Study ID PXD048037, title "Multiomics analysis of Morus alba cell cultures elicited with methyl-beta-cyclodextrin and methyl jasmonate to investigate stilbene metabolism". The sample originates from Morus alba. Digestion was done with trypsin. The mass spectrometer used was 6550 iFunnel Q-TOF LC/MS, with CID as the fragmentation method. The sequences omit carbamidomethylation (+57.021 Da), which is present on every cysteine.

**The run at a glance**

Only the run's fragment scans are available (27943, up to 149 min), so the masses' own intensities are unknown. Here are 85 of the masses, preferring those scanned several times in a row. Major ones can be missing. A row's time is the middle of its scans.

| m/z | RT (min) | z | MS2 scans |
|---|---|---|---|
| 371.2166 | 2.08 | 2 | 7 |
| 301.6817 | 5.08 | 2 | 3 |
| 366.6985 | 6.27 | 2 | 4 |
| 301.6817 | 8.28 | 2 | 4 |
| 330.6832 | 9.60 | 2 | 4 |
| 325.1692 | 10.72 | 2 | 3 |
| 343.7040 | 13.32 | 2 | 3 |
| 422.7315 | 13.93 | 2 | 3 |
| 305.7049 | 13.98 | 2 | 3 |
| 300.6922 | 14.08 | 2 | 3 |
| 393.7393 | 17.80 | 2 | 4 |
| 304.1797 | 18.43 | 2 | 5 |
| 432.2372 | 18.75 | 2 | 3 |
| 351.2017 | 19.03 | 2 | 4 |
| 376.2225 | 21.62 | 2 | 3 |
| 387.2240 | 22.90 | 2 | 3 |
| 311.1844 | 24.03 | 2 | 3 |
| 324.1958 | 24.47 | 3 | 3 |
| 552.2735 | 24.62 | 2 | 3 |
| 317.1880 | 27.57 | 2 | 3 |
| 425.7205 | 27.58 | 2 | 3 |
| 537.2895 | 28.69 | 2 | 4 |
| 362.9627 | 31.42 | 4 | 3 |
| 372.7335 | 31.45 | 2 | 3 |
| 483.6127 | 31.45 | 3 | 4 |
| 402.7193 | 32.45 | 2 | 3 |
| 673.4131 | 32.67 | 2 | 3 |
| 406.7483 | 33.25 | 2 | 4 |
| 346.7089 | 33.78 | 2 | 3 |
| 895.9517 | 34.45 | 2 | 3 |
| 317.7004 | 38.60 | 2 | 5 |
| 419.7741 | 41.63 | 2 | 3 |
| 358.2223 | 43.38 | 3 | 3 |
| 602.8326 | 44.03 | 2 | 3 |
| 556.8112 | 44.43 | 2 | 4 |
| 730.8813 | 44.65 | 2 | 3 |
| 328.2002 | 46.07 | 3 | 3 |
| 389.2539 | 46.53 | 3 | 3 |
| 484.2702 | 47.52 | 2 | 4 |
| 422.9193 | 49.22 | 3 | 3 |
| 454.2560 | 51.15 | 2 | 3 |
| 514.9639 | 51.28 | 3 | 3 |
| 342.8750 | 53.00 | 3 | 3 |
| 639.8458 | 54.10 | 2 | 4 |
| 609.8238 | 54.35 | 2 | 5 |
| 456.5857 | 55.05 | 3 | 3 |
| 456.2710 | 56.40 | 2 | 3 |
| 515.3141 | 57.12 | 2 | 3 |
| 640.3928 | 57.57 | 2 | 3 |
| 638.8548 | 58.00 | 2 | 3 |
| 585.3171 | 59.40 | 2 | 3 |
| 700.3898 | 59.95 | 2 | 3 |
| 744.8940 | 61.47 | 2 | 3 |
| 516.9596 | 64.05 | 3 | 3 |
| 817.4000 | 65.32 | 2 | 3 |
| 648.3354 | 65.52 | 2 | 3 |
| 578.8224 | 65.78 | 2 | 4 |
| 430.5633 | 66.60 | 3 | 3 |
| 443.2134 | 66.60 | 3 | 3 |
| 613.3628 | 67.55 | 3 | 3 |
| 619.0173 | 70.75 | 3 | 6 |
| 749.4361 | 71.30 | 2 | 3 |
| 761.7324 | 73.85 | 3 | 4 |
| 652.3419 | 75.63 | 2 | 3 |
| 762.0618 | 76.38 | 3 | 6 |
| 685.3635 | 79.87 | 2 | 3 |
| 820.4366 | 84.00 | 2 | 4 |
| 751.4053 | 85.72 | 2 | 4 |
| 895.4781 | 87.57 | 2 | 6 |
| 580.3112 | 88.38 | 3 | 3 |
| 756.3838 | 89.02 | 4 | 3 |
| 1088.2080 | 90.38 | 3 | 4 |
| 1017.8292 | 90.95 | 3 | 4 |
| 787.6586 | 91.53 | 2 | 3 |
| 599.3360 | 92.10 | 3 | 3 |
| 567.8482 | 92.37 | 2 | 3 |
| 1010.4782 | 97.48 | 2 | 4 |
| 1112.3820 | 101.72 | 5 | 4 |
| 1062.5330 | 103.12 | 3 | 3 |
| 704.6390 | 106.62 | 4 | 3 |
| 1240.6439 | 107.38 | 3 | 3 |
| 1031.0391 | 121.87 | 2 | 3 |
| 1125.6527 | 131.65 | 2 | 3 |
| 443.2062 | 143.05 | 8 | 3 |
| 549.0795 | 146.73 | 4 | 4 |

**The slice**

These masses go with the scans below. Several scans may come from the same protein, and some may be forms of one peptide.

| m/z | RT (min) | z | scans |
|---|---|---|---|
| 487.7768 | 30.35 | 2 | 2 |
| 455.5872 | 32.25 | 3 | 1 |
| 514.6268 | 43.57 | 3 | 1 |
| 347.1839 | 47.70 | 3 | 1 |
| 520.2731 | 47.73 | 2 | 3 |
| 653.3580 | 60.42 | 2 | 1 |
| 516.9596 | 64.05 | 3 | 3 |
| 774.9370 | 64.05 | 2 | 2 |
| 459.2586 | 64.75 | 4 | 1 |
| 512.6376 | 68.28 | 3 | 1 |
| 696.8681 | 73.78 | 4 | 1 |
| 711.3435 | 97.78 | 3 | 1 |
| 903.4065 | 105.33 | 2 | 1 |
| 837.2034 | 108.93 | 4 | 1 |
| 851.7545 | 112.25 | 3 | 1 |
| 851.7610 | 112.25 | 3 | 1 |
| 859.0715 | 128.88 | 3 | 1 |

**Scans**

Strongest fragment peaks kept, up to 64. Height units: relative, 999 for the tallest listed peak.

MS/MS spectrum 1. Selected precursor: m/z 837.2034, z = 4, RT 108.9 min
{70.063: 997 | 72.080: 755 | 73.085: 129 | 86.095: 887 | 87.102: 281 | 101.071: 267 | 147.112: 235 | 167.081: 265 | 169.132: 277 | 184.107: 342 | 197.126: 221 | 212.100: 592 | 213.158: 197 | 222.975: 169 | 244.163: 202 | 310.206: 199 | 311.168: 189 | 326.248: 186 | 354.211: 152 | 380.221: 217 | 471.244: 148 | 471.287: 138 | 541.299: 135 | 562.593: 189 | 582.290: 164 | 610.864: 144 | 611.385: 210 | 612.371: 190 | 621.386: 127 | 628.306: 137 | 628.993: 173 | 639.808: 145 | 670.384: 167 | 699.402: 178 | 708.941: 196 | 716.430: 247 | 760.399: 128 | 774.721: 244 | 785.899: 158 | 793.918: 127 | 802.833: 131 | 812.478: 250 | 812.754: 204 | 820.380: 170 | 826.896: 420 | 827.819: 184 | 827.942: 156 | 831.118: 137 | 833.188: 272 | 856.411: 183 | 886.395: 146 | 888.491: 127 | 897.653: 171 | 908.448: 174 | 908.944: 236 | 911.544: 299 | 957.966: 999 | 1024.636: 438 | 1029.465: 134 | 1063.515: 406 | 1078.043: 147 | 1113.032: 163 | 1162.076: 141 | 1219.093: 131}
Putative IDs:
  LRENDLDIHGLFNDYVPNPVLVIIDVQPK (99%)
From: Putative 26S proteasome non-ATPase regulatory subunit 7 (L484_026375, W9R630, Morus notabilis)
Fragment assignments: immonium P = 70.063 | immonium V = 72.080 | immonium L/I = 86.095 | immonium Q = 101.071 | y1 = 147.112 | int(VP-CO) = 169.132 | int(PN-CO) = 184.107 | int(VP) = 197.126 | int(PN) = 212.100 | int(VL) = 213.158 | y2 = 244.163 | int(VPN) = 311.168 | y3-H2O = 354.211 | y4 = 471.287 | b10(2+) = 582.290 | b5 = 628.306 | y6 = 699.402 | y13(2+) = 716.430 | b20(3+) = 774.721 | y7 = 812.478 | b14(2+) = 826.896 | b7 = 856.411 | b15(2+) = 908.448 | b15(2+)+i = 908.944 | y8 = 911.544 | b16(2+) = 957.966 | y9 = 1024.636 | b18(2+) = 1063.515

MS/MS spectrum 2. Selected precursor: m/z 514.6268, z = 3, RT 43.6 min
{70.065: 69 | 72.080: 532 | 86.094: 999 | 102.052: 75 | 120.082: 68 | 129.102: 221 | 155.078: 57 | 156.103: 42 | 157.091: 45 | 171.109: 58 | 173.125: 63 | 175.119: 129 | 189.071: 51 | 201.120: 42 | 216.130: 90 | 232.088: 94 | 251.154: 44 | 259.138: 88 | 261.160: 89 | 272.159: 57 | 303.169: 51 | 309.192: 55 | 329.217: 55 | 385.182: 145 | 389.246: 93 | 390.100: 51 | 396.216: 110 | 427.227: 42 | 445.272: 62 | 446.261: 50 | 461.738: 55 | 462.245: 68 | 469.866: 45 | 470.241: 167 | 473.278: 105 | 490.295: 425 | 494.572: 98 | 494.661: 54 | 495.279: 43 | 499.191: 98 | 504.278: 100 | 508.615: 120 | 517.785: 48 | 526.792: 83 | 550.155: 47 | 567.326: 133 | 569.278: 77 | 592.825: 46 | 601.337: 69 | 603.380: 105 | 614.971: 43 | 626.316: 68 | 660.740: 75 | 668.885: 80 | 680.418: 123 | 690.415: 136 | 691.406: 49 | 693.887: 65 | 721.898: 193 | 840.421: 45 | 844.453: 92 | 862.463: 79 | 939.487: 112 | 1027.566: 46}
Putative IDs:
  VGGKPGALGDSITLTR (99%)
From: a variant or close relative of Large ribosomal subunit protein eL22 (L484_000548, W9QTY3, Morus notabilis)
Fragment assignments: immonium P = 70.065 | immonium V = 72.080 | immonium L/I = 86.094 | a2 = 129.102 | y1 = 175.119 | y2-NH3 = 259.138 | y3 = 389.246 | b11-NH3(2+) = 461.738 | b11(2+) = 470.241 | y4-NH3 = 473.278 | y4 = 490.295 | precursor-H2O(3+) = 508.615 | b12-H2O(2+) = 517.785 | b12(2+) = 526.792 | b7 = 567.326 | y5 = 603.380 | b8 = 680.418 | y6 = 690.415 | y15(2+) = 721.898 | y8-H2O = 844.453 | y8 = 862.463 | b11 = 939.487

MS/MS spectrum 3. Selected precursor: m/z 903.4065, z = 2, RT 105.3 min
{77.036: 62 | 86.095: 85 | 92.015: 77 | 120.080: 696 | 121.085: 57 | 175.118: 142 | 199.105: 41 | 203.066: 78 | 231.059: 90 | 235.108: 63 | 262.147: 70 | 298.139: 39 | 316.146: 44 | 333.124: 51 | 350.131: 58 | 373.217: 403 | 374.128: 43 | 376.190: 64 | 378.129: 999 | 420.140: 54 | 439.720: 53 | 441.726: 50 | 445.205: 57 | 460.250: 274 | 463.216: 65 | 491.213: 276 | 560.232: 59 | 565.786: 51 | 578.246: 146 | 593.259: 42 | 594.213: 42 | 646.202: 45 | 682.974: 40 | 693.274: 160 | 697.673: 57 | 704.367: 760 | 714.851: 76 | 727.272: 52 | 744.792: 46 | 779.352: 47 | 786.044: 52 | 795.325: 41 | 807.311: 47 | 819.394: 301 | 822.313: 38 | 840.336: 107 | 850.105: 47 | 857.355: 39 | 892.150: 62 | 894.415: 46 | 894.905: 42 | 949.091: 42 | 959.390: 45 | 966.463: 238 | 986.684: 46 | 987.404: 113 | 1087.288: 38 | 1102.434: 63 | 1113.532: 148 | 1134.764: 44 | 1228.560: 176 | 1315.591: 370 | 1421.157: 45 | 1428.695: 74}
Putative IDs:
  DDFLSDFFDPFSPTR (99%)
From: SHSP domain-containing protein (L484_001270, W9T1J8, Morus notabilis)
Fragment assignments: immonium L/I = 86.095 | immonium F = 120.080 | y1 = 175.118 | int(PT) = 199.105 | a2 = 203.066 | b2 = 231.059 | int(FS) = 235.108 | int(LSD-H2O) = 298.139 | int(LSD) = 316.146 | a3 = 350.131 | y3 = 373.217 | b3 = 378.129 | y4 = 460.250 | a4 = 463.216 | b4 = 491.213 | b5-H2O = 560.232 | b5 = 578.246 | b6 = 693.274 | y6 = 704.367 | y12(2+) = 714.851 | y7 = 819.394 | b7 = 840.336 | y8 = 966.463 | b8 = 987.404 | b9 = 1102.434 | y9 = 1113.532 | y10 = 1228.560 | y11 = 1315.591 | y12 = 1428.695

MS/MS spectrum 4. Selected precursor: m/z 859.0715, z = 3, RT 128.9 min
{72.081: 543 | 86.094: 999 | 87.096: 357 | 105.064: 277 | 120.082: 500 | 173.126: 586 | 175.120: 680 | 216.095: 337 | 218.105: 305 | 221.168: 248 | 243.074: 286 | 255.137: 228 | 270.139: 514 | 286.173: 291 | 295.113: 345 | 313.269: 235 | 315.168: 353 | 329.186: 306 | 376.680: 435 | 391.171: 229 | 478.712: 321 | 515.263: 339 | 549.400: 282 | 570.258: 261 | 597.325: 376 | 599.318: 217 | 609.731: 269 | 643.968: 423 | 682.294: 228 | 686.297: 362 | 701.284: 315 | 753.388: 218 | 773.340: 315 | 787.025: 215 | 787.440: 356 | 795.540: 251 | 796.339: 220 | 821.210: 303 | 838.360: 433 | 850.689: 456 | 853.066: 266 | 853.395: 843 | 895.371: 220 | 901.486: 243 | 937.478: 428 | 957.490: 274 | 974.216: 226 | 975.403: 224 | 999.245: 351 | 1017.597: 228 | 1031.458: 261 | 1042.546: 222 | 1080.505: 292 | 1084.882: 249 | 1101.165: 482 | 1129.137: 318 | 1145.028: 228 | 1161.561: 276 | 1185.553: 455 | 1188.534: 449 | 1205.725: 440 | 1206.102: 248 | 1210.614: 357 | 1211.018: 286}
Putative IDs:
  SLSQVLNLMDQFMENPFLSAPR, carrying a calcium ion in place of two protons (+37.947 Da) at an undetermined site (40%)
From: SHSP domain-containing protein (L484_001270, W9T1J8, Morus notabilis), if the peptide is right
Fragment assignments: immonium V = 72.081 | immonium L/I = 86.094 | immonium F = 120.082 | a2 = 173.126 | y1 = 175.120 | int(SQV) = 315.168 | y7 = 787.440 | precursor-H2O(3+) = 853.066 | precursor-NH3(3+) = 853.395 | y8 = 901.486 | y18(2+) = 1080.505 | y10 = 1161.561

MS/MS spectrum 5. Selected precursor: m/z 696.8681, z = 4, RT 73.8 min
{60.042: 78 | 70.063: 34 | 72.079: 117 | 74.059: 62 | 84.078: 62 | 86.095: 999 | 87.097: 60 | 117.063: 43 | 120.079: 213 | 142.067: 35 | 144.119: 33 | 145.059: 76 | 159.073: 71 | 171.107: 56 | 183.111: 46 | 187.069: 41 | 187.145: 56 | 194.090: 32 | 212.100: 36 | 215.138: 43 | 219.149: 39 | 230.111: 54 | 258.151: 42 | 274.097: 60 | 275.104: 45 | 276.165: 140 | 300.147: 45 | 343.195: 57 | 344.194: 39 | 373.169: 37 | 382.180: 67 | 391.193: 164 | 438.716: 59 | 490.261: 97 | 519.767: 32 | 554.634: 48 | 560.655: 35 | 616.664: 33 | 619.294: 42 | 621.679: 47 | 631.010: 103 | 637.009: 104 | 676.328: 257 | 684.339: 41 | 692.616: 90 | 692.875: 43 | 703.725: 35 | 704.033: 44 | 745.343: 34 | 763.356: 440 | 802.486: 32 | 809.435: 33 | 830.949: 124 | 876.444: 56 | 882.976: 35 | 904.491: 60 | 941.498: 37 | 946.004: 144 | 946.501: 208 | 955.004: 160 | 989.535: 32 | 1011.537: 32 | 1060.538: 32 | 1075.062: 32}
Putative IDs: none found

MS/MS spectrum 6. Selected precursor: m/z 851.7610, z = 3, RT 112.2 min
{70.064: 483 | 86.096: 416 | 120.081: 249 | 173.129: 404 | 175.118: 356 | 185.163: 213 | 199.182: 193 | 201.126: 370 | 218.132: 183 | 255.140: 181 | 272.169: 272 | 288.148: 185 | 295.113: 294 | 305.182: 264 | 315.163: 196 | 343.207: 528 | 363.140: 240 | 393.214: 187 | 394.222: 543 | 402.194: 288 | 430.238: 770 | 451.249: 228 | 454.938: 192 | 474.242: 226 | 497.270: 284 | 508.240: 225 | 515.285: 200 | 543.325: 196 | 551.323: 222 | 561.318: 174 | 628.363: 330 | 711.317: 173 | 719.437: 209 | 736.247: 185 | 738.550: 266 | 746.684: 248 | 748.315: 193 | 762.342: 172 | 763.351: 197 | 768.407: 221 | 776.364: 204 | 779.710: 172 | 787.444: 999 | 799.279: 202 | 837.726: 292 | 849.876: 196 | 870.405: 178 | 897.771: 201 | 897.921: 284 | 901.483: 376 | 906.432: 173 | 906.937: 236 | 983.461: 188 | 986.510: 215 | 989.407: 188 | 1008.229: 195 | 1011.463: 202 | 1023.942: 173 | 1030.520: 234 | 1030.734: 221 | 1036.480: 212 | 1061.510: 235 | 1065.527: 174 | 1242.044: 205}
Putative IDs:
  SLSQVLNLM(ox)DQFMENPFLSAPR (60%)
  SLSQVLNLMDQFM(ox)ENPFLSAPR (30%)
From: SHSP domain-containing protein (L484_001270, W9T1J8, Morus notabilis)
Fragment assignments, taking the likeliest candidate: immonium P = 70.064 | immonium L/I = 86.096 | immonium F = 120.081 | a2 = 173.129 | y1 = 175.118 | b2 = 201.126 | y2-NH3 = 255.140 | y2 = 272.169 | int(SQV) = 315.163 | y3 = 343.207 | y7(2+) = 394.222 | y4 = 430.238 | y8(2+) = 451.249 | b5-H2O = 497.270 | b5 = 515.285 | y5 = 543.325 | b6 = 628.363 | y13(2+) = 776.364 | y7 = 787.444 | y14(2+) = 849.876 | y15-NH3(2+) = 897.921 | y8 = 901.483 | y15(2+) = 906.432 | y15(2+)+i = 906.937 | y17-NH3(2+) = 1011.463 | y9 = 1030.520

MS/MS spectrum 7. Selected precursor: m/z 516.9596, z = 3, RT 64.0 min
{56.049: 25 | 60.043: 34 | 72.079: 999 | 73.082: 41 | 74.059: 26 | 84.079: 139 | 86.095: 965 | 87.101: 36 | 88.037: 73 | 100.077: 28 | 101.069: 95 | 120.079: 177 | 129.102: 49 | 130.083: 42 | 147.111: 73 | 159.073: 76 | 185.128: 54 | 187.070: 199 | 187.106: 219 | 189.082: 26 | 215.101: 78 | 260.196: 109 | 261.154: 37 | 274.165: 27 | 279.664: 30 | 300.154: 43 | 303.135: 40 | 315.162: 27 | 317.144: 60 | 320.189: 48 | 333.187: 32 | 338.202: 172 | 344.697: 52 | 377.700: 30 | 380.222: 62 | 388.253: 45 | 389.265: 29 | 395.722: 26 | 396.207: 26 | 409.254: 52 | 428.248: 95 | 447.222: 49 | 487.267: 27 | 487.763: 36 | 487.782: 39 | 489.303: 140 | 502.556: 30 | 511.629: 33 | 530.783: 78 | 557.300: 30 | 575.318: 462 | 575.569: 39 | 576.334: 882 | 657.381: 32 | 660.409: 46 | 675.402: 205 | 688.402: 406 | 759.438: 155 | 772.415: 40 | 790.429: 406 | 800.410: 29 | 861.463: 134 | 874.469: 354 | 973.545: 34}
Putative IDs:
  KGELFLADVSTQLK (99%)
From: Mitochondrial outer membrane protein porin of 36 kDa (L484_021090, W9R9M3, Morus notabilis)
Fragment assignments: immonium S = 60.043 | immonium V = 72.079 | immonium V+i = 73.082 | y1(2+) = 74.059 | immonium K-NH3 = 84.079 | immonium L/I = 86.095 | immonium F = 120.079 | y1-H2O = 129.102 | y1 = 147.111 | int(LA) = 185.128 | int(GE) = 187.070 | int(VS) = 187.106 | int(DV) = 215.101 | y2 = 260.196 | y5-H2O(2+) = 279.664 | int(GEL) = 300.154 | b3 = 315.162 | int(STQ) = 317.144 | y6(2+) = 338.202 | b7(2+) = 380.222 | y3 = 388.253 | y7(2+) = 395.722 | b4 = 428.248 | int(GELF) = 447.222 | b9(2+) = 487.267 | y9(2+) = 487.782 | y4 = 489.303 | b10(2+) = 530.783 | b5-H2O = 557.300 | b5 = 575.318 | y5 = 576.334 | y6-H2O = 657.381 | a6 = 660.409 | y6 = 675.402 | b6 = 688.402 | b7 = 759.438 | y7-H2O = 772.415 | y7 = 790.429 | y8 = 861.463 | b8 = 874.469 | b9 = 973.545

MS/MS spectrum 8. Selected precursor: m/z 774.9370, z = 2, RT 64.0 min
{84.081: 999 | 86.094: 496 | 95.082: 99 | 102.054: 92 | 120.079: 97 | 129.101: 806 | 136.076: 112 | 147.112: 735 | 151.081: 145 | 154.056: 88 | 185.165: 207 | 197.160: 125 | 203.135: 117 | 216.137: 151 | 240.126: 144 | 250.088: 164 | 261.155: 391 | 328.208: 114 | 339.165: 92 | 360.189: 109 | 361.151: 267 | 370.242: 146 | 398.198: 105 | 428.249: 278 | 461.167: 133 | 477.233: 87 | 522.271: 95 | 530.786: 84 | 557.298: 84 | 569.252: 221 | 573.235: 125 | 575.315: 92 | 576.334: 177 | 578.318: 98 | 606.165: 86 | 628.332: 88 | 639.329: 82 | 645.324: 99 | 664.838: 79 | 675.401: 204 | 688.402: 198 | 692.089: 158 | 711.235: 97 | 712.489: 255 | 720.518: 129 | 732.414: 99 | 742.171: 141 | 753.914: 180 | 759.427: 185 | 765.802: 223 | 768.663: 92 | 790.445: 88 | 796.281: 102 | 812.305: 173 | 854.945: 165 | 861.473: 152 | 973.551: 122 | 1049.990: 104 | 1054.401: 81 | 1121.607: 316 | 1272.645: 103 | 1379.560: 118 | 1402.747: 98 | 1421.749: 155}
The same neutral mass as scan 7, in a different charge state and at about the same time. The peaks in common include that scan's b7, b9, b10(2+), y1, y5, y6, y7 and y8.
Putative IDs:
  KGELFLADVSTQLK (99%)
From: Mitochondrial outer membrane protein porin of 36 kDa (L484_021090, W9R9M3, Morus notabilis)
Fragment assignments: immonium K-NH3 = 84.081 | immonium L/I = 86.094 | immonium E = 102.054 | immonium F = 120.079 | y1-H2O = 129.101 | y1 = 147.112 | y3-H2O = 370.242 | b4 = 428.249 | b10-NH3(2+) = 522.271 | b10(2+) = 530.786 | b5-H2O = 557.298 | b5 = 575.315 | y5 = 576.334 | y6 = 675.401 | b6 = 688.402 | b7 = 759.427 | y7 = 790.445 | y8 = 861.473 | b9 = 973.551 | y10 = 1121.607 | b12-NH3 = 1272.645 | b13 = 1402.747

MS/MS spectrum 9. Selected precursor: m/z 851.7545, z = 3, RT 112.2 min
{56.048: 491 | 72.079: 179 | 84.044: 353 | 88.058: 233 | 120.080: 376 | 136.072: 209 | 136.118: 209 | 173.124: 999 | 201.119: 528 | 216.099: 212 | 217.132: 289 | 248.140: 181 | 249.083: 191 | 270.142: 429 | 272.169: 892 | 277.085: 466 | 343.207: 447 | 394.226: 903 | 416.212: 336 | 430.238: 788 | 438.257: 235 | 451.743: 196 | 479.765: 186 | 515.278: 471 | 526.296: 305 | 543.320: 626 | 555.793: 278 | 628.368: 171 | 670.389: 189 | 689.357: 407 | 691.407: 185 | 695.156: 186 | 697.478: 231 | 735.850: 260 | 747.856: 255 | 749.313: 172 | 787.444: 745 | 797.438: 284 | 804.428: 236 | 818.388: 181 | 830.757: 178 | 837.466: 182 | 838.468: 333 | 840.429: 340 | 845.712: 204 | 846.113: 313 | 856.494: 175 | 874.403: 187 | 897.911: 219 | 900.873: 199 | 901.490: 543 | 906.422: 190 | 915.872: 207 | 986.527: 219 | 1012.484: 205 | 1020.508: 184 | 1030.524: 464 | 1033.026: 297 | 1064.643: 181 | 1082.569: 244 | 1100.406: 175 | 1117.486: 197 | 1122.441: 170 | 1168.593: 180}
Putative IDs:
  SLSQVLNLMDQFM(ox)ENPFLSAPR (85%)
  SLSQVLNLM(ox)DQFMENPFLSAPR (15%)
From: SHSP domain-containing protein (L484_001270, W9T1J8, Morus notabilis)
Fragment assignments, taking the likeliest candidate: immonium V = 72.079 | immonium E-H2O = 84.044 | immonium F = 120.080 | a2 = 173.124 | b2 = 201.119 | int(SQ) = 216.099 | b3-H2O = 270.142 | y2 = 272.169 | int(M(ox)E) = 277.085 | y3 = 343.207 | y7(2+) = 394.226 | b4 = 416.212 | y4 = 430.238 | b5 = 515.278 | y5-NH3 = 526.296 | y5 = 543.320 | b6 = 628.368 | y7 = 787.444 | b8-H2O = 837.466 | b8-NH3 = 838.468 | y15-NH3(2+) = 897.911 | y8 = 901.490 | y15(2+) = 906.422 | b9 = 986.527 | y9 = 1030.524

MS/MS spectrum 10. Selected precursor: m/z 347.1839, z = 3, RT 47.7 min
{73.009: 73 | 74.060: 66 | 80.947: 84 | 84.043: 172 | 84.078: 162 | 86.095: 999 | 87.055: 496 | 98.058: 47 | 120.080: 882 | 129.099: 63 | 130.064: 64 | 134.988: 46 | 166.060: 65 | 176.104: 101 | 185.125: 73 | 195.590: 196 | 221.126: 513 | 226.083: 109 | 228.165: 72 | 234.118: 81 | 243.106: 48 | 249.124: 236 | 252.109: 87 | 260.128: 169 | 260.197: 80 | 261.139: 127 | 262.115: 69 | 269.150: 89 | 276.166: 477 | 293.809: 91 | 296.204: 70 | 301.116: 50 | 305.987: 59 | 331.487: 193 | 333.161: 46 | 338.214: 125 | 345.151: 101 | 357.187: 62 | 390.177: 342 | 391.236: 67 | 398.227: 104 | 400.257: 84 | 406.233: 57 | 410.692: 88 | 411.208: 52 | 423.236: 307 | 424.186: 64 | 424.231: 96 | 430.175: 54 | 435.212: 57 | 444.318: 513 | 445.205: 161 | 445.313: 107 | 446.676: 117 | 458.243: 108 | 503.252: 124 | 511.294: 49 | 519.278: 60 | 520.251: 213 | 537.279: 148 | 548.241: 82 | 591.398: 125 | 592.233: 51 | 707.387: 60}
Putative IDs:
  FNAGLNFTR (99%)
From: Mitochondrial outer membrane protein porin of 36 kDa (L484_021090, W9R9M3, Morus notabilis)
Fragment assignments: immonium T = 74.060 | immonium L/I = 86.095 | immonium N = 87.055 | immonium F = 120.080 | b2 = 262.115 | y2 = 276.166 | b3 = 333.161 | b4 = 390.177 | y3 = 423.236 | b5 = 503.252 | y4-NH3 = 520.251 | y4 = 537.279 | y6 = 707.387

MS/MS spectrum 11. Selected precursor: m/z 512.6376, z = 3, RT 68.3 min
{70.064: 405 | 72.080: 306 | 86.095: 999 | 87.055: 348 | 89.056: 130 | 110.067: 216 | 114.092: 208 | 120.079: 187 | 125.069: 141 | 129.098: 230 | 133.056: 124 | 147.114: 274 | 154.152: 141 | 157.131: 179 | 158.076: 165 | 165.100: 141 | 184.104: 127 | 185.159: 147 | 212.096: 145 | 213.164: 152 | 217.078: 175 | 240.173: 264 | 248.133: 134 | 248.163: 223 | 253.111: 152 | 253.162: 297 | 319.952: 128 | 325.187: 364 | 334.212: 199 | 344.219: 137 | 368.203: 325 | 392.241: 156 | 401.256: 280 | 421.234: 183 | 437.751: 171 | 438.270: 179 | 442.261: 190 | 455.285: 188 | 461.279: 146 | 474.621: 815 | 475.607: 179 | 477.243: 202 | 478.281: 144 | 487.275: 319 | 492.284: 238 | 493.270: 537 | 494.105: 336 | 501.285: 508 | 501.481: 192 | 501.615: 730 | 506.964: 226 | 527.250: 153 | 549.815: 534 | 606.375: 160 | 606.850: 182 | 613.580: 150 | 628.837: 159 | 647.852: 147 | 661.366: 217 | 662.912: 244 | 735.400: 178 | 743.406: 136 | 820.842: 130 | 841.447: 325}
Putative IDs:
  NPILLLHPLGGYTK (95%)
From: sulfate adenylyltransferase (L484_013341, W9RXT4, Morus notabilis)
Fragment assignments: immonium P = 70.064 | immonium L/I = 86.095 | a1 = 87.055 | y1 = 147.114 | a2 = 184.104 | y2 = 248.163 | b3 = 325.187 | y7(2+) = 368.203 | b7-H2O(2+) = 392.241 | b7(2+) = 401.256 | b4 = 438.270 | y13(3+) = 474.621 | y9(2+) = 493.270 | precursor-NH3(3+) = 506.964 | y10(2+) = 549.815 | y12(2+) = 662.912 | y7 = 735.400

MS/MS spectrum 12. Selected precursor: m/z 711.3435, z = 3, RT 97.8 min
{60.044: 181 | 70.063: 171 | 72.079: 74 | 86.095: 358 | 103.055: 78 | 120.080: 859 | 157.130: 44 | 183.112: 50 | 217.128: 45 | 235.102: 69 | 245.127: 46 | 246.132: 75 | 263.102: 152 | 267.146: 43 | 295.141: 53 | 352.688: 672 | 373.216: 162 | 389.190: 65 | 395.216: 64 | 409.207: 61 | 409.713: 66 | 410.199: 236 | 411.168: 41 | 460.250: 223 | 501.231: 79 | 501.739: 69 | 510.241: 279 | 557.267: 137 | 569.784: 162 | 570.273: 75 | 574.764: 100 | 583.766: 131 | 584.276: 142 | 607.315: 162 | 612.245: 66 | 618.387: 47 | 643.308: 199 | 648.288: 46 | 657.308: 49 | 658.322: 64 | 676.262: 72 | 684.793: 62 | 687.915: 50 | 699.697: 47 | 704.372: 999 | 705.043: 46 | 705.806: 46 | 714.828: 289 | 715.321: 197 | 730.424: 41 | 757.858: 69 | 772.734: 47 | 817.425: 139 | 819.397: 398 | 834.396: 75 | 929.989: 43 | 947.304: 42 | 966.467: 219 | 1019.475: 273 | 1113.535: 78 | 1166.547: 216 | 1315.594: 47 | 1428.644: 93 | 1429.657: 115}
Compared with scan 3, the neutral mass is about 326.21 Da heavier. The peaks in common include that scan's y3, y4, y6, y7, y8, y9 and y11. Moved by the same mass: that scan's b2 to 557.267 (b5 here), b4 to 817.425 (b7 here), b6 to 1019.475 (b9 here), b7 to 1166.547 (b10 here), b9 to 1428.644 (b12 here).
Putative IDs:
  LGRDDFLSDFFDPFSPTR (99%)
From: SHSP domain-containing protein (L484_001270, W9T1J8, Morus notabilis)
Fragment assignments: immonium S = 60.044 | immonium P = 70.063 | immonium L/I = 86.095 | immonium F = 120.080 | int(PF) = 245.127 | int(DF) = 263.102 | int(FF-CO) = 267.146 | int(FF) = 295.141 | y6(2+) = 352.688 | y3 = 373.216 | b7(2+) = 409.207 | y7(2+) = 410.199 | y4 = 460.250 | b9-H2O(2+) = 501.231 | b9(2+) = 510.241 | b5 = 557.267 | b10-H2O(2+) = 574.764 | y5 = 607.315 | b11(2+) = 657.308 | y6 = 704.372 | b12-H2O(2+) = 705.806 | b12(2+) = 714.828 | b7 = 817.425 | y7 = 819.397 | y8 = 966.467 | b9 = 1019.475 | y9 = 1113.535 | b10 = 1166.547 | y11 = 1315.594 | b12 = 1428.644 | b12+i = 1429.657

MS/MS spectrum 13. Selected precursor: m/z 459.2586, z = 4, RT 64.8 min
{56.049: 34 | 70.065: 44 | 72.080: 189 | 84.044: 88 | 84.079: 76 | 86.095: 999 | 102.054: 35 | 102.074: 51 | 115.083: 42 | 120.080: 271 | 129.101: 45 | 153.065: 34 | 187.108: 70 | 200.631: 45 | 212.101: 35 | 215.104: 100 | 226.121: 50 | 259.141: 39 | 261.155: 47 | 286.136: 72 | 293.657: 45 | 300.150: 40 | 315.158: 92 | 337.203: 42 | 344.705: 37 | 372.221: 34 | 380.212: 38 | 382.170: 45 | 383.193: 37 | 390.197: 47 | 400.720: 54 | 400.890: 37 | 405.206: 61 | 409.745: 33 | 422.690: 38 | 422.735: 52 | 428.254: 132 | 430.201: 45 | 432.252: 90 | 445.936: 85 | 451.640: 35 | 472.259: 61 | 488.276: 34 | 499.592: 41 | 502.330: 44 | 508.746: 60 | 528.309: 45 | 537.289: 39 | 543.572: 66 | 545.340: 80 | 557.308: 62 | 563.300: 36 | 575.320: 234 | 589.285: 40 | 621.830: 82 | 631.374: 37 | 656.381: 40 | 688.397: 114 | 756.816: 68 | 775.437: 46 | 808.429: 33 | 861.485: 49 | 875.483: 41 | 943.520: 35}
Against scan 8, this peptide measures about 285.15 Da heavier. The peaks in common include scan 8's b4, b5 and b6. Moved by the same mass: scan 8's y1 to 432.252 (y3 here), y5 to 861.485 (y7 here).
Putative IDs:
  KGELFLADVSTQLK(carb)NK (90%)
From: Mitochondrial outer membrane protein porin of 36 kDa (L484_021090, W9R9M3, Morus notabilis)
Fragment assignments: immonium V = 72.080 | immonium E-H2O = 84.044 | immonium L/I = 86.095 | immonium E = 102.054 | immonium F = 120.080 | y1-H2O = 129.101 | int(VS) = 187.108 | int(DV) = 215.104 | y2 = 261.155 | y5(2+) = 337.203 | b6(2+) = 344.705 | y7-NH3(2+) = 422.735 | b4 = 428.254 | y3 = 432.252 | y8-NH3(2+) = 472.259 | y4-NH3 = 528.309 | y4 = 545.340 | b5-H2O = 557.308 | b15(3+) = 563.300 | b5 = 575.320 | y11-NH3(2+) = 621.830 | y5-NH3 = 656.381 | b6 = 688.397 | y7 = 861.485 | y8-NH3 = 943.520

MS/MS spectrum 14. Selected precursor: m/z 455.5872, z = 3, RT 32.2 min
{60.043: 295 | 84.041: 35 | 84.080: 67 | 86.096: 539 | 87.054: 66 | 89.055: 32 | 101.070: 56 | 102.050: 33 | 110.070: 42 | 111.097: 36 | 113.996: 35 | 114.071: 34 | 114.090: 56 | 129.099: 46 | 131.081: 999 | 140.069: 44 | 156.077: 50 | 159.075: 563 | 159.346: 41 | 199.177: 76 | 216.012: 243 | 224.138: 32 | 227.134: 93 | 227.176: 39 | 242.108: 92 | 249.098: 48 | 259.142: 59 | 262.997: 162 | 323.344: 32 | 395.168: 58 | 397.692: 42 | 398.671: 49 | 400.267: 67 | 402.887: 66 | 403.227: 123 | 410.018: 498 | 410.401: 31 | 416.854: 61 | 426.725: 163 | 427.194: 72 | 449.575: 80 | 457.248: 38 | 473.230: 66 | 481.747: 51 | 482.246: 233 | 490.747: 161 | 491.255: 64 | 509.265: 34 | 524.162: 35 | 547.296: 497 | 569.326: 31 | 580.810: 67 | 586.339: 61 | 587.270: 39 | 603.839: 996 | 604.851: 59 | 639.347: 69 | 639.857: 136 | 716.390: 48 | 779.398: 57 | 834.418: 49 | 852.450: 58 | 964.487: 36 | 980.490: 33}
Putative IDs:
  SALIQHEWRPK (99%)
From: Mitochondrial outer membrane protein porin of 36 kDa (L484_021090, W9R9M3, Morus notabilis)
Fragment assignments: a1 = 60.043 | immonium K-NH3 = 84.080 | immonium L/I = 86.096 | immonium Q = 101.070 | immonium H = 110.070 | y2-NH3(2+) = 114.071 | a2 = 131.081 | b2 = 159.075 | int(LI-CO) = 199.177 | y2-NH3 = 227.134 | int(LI) = 227.176 | y3 = 400.267 | y6(2+) = 426.725 | precursor-H2O(3+) = 449.575 | y7-H2O(2+) = 481.747 | y7-NH3(2+) = 482.246 | y7(2+) = 490.747 | y8(2+) = 547.296 | y4-NH3 = 569.326 | y4 = 586.339 | y9(2+) = 603.839 | y10(2+) = 639.347 | b7 = 779.398 | y6-H2O = 834.418 | y6 = 852.450 | y7 = 980.490

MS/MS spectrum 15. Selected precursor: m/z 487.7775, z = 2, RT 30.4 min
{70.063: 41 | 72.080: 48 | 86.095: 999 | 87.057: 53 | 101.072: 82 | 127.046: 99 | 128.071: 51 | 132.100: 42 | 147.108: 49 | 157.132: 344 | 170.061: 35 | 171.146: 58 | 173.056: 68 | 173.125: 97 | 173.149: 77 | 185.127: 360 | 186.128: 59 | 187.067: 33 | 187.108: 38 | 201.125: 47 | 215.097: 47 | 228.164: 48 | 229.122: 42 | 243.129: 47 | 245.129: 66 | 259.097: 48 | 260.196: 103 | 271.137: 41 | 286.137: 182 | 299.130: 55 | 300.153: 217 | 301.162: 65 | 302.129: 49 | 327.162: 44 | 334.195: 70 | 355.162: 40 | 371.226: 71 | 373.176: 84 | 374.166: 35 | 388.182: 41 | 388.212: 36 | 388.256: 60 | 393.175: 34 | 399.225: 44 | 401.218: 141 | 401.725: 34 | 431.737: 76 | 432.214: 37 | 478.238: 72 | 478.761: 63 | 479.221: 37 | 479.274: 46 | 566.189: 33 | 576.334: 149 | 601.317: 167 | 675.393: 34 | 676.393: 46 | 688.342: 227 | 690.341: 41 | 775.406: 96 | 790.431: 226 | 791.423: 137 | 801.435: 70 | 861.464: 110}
Relative to scan 7, the neutral mass is about 574.32 Da lighter. The peaks in common include scan 7's y2, y3, y5, y6, y7 and y8. Shifted by that mass: scan 7's b7 to 185.127 (b2 here), b8 to 300.153 (b3 here), b9 to 399.225 (b4 here).
Putative IDs:
  LADVSTQLK (99%)
From: Mitochondrial outer membrane protein porin of 36 kDa (L484_021090, W9R9M3, Morus notabilis)
Fragment assignments: immonium V = 72.080 | immonium L/I = 86.095 | immonium Q = 101.072 | a2 = 157.132 | b2 = 185.127 | int(VS) = 187.108 | y2 = 260.196 | int(ADV) = 286.137 | b3 = 300.153 | y3-NH3 = 371.226 | y3 = 388.256 | b4 = 399.225 | precursor-NH3(2+) = 479.274 | y5 = 576.334 | y6 = 675.393 | y7 = 790.431 | y8 = 861.464

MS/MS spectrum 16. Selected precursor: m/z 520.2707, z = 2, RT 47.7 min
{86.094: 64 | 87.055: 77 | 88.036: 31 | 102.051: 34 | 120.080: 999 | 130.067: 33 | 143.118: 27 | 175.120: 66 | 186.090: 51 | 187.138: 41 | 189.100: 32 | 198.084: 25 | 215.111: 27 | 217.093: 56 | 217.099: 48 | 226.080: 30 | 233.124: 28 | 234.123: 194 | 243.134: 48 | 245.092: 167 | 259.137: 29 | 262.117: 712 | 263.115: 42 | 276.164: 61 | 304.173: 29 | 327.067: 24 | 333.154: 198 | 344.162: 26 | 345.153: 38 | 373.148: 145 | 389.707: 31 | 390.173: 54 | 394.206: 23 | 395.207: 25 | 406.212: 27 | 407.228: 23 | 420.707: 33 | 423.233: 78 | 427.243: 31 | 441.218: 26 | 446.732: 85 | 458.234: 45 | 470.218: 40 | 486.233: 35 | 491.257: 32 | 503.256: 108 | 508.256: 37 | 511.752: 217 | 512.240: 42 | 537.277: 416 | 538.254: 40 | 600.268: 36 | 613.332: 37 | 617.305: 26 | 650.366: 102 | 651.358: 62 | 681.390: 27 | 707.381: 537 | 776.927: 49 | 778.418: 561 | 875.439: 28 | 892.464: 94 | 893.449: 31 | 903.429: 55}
Same neutral mass as scan 10, at another charge and at about the same time. Recurring here: that scan's b2, b3, b4, b5, y2, y3, y4 and y6.
Putative IDs:
  FNAGLNFTR (99%)
From: Mitochondrial outer membrane protein porin of 36 kDa (L484_021090, W9R9M3, Morus notabilis)
Fragment assignments: immonium L/I = 86.094 | immonium N = 87.055 | immonium F = 120.080 | y1 = 175.120 | a2 = 234.123 | b2-NH3 = 245.092 | y2-NH3 = 259.137 | b2 = 262.117 | y2 = 276.164 | b3 = 333.154 | b4-NH3 = 373.148 | y7(2+) = 389.707 | b4 = 390.173 | y3-NH3 = 406.212 | y3 = 423.233 | y8(2+) = 446.732 | b5-NH3 = 486.233 | b5 = 503.256 | precursor-NH3(2+) = 511.752 | y4 = 537.277 | b6-NH3 = 600.268 | b6 = 617.305 | y5 = 650.366 | y6 = 707.381 | y7 = 778.418 | y8-NH3 = 875.439 | y8 = 892.464

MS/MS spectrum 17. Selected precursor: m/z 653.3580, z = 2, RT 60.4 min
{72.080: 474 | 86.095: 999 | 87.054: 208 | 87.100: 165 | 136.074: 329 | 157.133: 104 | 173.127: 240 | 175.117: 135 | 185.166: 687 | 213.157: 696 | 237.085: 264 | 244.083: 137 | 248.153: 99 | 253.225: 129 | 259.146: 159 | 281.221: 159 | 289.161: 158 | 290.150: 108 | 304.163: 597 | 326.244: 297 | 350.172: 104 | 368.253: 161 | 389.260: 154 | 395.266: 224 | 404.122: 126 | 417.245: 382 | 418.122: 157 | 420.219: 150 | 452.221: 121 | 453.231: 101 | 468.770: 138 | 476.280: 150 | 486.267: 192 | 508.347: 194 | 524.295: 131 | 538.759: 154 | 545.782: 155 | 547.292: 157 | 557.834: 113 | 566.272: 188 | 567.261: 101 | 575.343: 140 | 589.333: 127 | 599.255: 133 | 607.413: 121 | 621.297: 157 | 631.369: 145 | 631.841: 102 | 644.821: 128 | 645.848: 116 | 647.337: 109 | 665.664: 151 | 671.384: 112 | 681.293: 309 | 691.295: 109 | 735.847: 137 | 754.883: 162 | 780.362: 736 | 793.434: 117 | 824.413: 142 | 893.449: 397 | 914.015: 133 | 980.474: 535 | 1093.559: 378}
Putative IDs:
  VLLSIVDNYNR (90%)
From: Putative 26S proteasome non-ATPase regulatory subunit 7 (L484_026375, W9R630, Morus notabilis)
Fragment assignments: immonium V = 72.080 | immonium L/I = 86.095 | immonium N = 87.054 | immonium L/I+i = 87.100 | immonium Y = 136.074 | y1 = 175.117 | a2 = 185.166 | b2 = 213.157 | y2 = 289.161 | b3 = 326.244 | b4-H2O = 395.266 | y3 = 452.221 | b5-H2O = 508.347 | y9(2+) = 547.292 | y4 = 566.272 | b6-H2O = 607.413 | y5 = 681.293 | y6 = 780.362 | y7 = 893.449 | y8 = 980.474 | y9 = 1093.559

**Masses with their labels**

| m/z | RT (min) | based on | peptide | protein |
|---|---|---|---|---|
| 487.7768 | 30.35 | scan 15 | LADVSTQLK | Mitochondrial outer membrane protein porin of 36 kDa (W9R9M3) |
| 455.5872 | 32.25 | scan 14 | SALIQHEWRPK | Mitochondrial outer membrane protein porin of 36 kDa (W9R9M3) |
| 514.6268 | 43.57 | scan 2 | VGGKPGALGDSITLTR | a variant or close relative of Large ribosomal subunit protein eL22 (W9QTY3) |
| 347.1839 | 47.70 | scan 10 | FNAGLNFTR | Mitochondrial outer membrane protein porin of 36 kDa (W9R9M3) |
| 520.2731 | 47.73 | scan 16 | FNAGLNFTR | Mitochondrial outer membrane protein porin of 36 kDa (W9R9M3) |
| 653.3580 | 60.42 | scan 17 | VLLSIVDNYNR | Putative 26S proteasome non-ATPase regulatory subunit 7 (W9R630) |
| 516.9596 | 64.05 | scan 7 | KGELFLADVSTQLK | Mitochondrial outer membrane protein porin of 36 kDa (W9R9M3) |
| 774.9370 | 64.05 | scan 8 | KGELFLADVSTQLK | Mitochondrial outer membrane protein porin of 36 kDa (W9R9M3) |
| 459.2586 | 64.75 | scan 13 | KGELFLADVSTQLK(carb)NK | Mitochondrial outer membrane protein porin of 36 kDa (W9R9M3) |
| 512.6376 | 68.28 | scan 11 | NPILLLHPLGGYTK | sulfate adenylyltransferase (W9RXT4) |
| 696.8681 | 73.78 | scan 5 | not assigned | - |
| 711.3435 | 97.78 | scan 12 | LGRDDFLSDFFDPFSPTR | SHSP domain-containing protein (W9T1J8) |
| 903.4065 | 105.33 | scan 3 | DDFLSDFFDPFSPTR | SHSP domain-containing protein (W9T1J8) |
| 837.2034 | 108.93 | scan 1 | LRENDLDIHGLFNDYVPNPVLVIIDVQPK | Putative 26S proteasome non-ATPase regulatory subunit 7 (W9R630) |
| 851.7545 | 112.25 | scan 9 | SLSQVLNLMDQFM(ox)ENPFLSAPR (site uncertain) | SHSP domain-containing protein (W9T1J8) |
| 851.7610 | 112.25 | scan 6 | SLSQVLNLM(ox)DQFMENPFLSAPR (site uncertain) | SHSP domain-containing protein (W9T1J8) |
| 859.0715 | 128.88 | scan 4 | SLSQVLNLMDQFMENPFLSAPR, carrying a calcium ion in place of two protons (+37.947 Da) at an undetermined site (only a guess) | SHSP domain-containing protein (W9T1J8), if the peptide is right |

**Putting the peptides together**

- Scans 1 and 17: 2 peptides of Putative 26S proteasome non-ATPase regulatory subunit 7 (L484_026375, W9R630, Morus notabilis). These scans cover residues 23-33 and 108-136 of its 310 residues.
- Scans 3, 6, 9 and 12: 3 peptides of SHSP domain-containing protein (L484_001270, W9T1J8, Morus notabilis). These scans cover residues 70-109 of its 217 residues. Scan 4 may belong here too.
- Scans 7, 8, 10, 13, 14, 15 and 16: 5 peptides of Mitochondrial outer membrane protein porin of 36 kDa (L484_021090, W9R9M3, Morus notabilis). These scans cover residues 48-63, 158-166 and 238-248 of its 276 residues.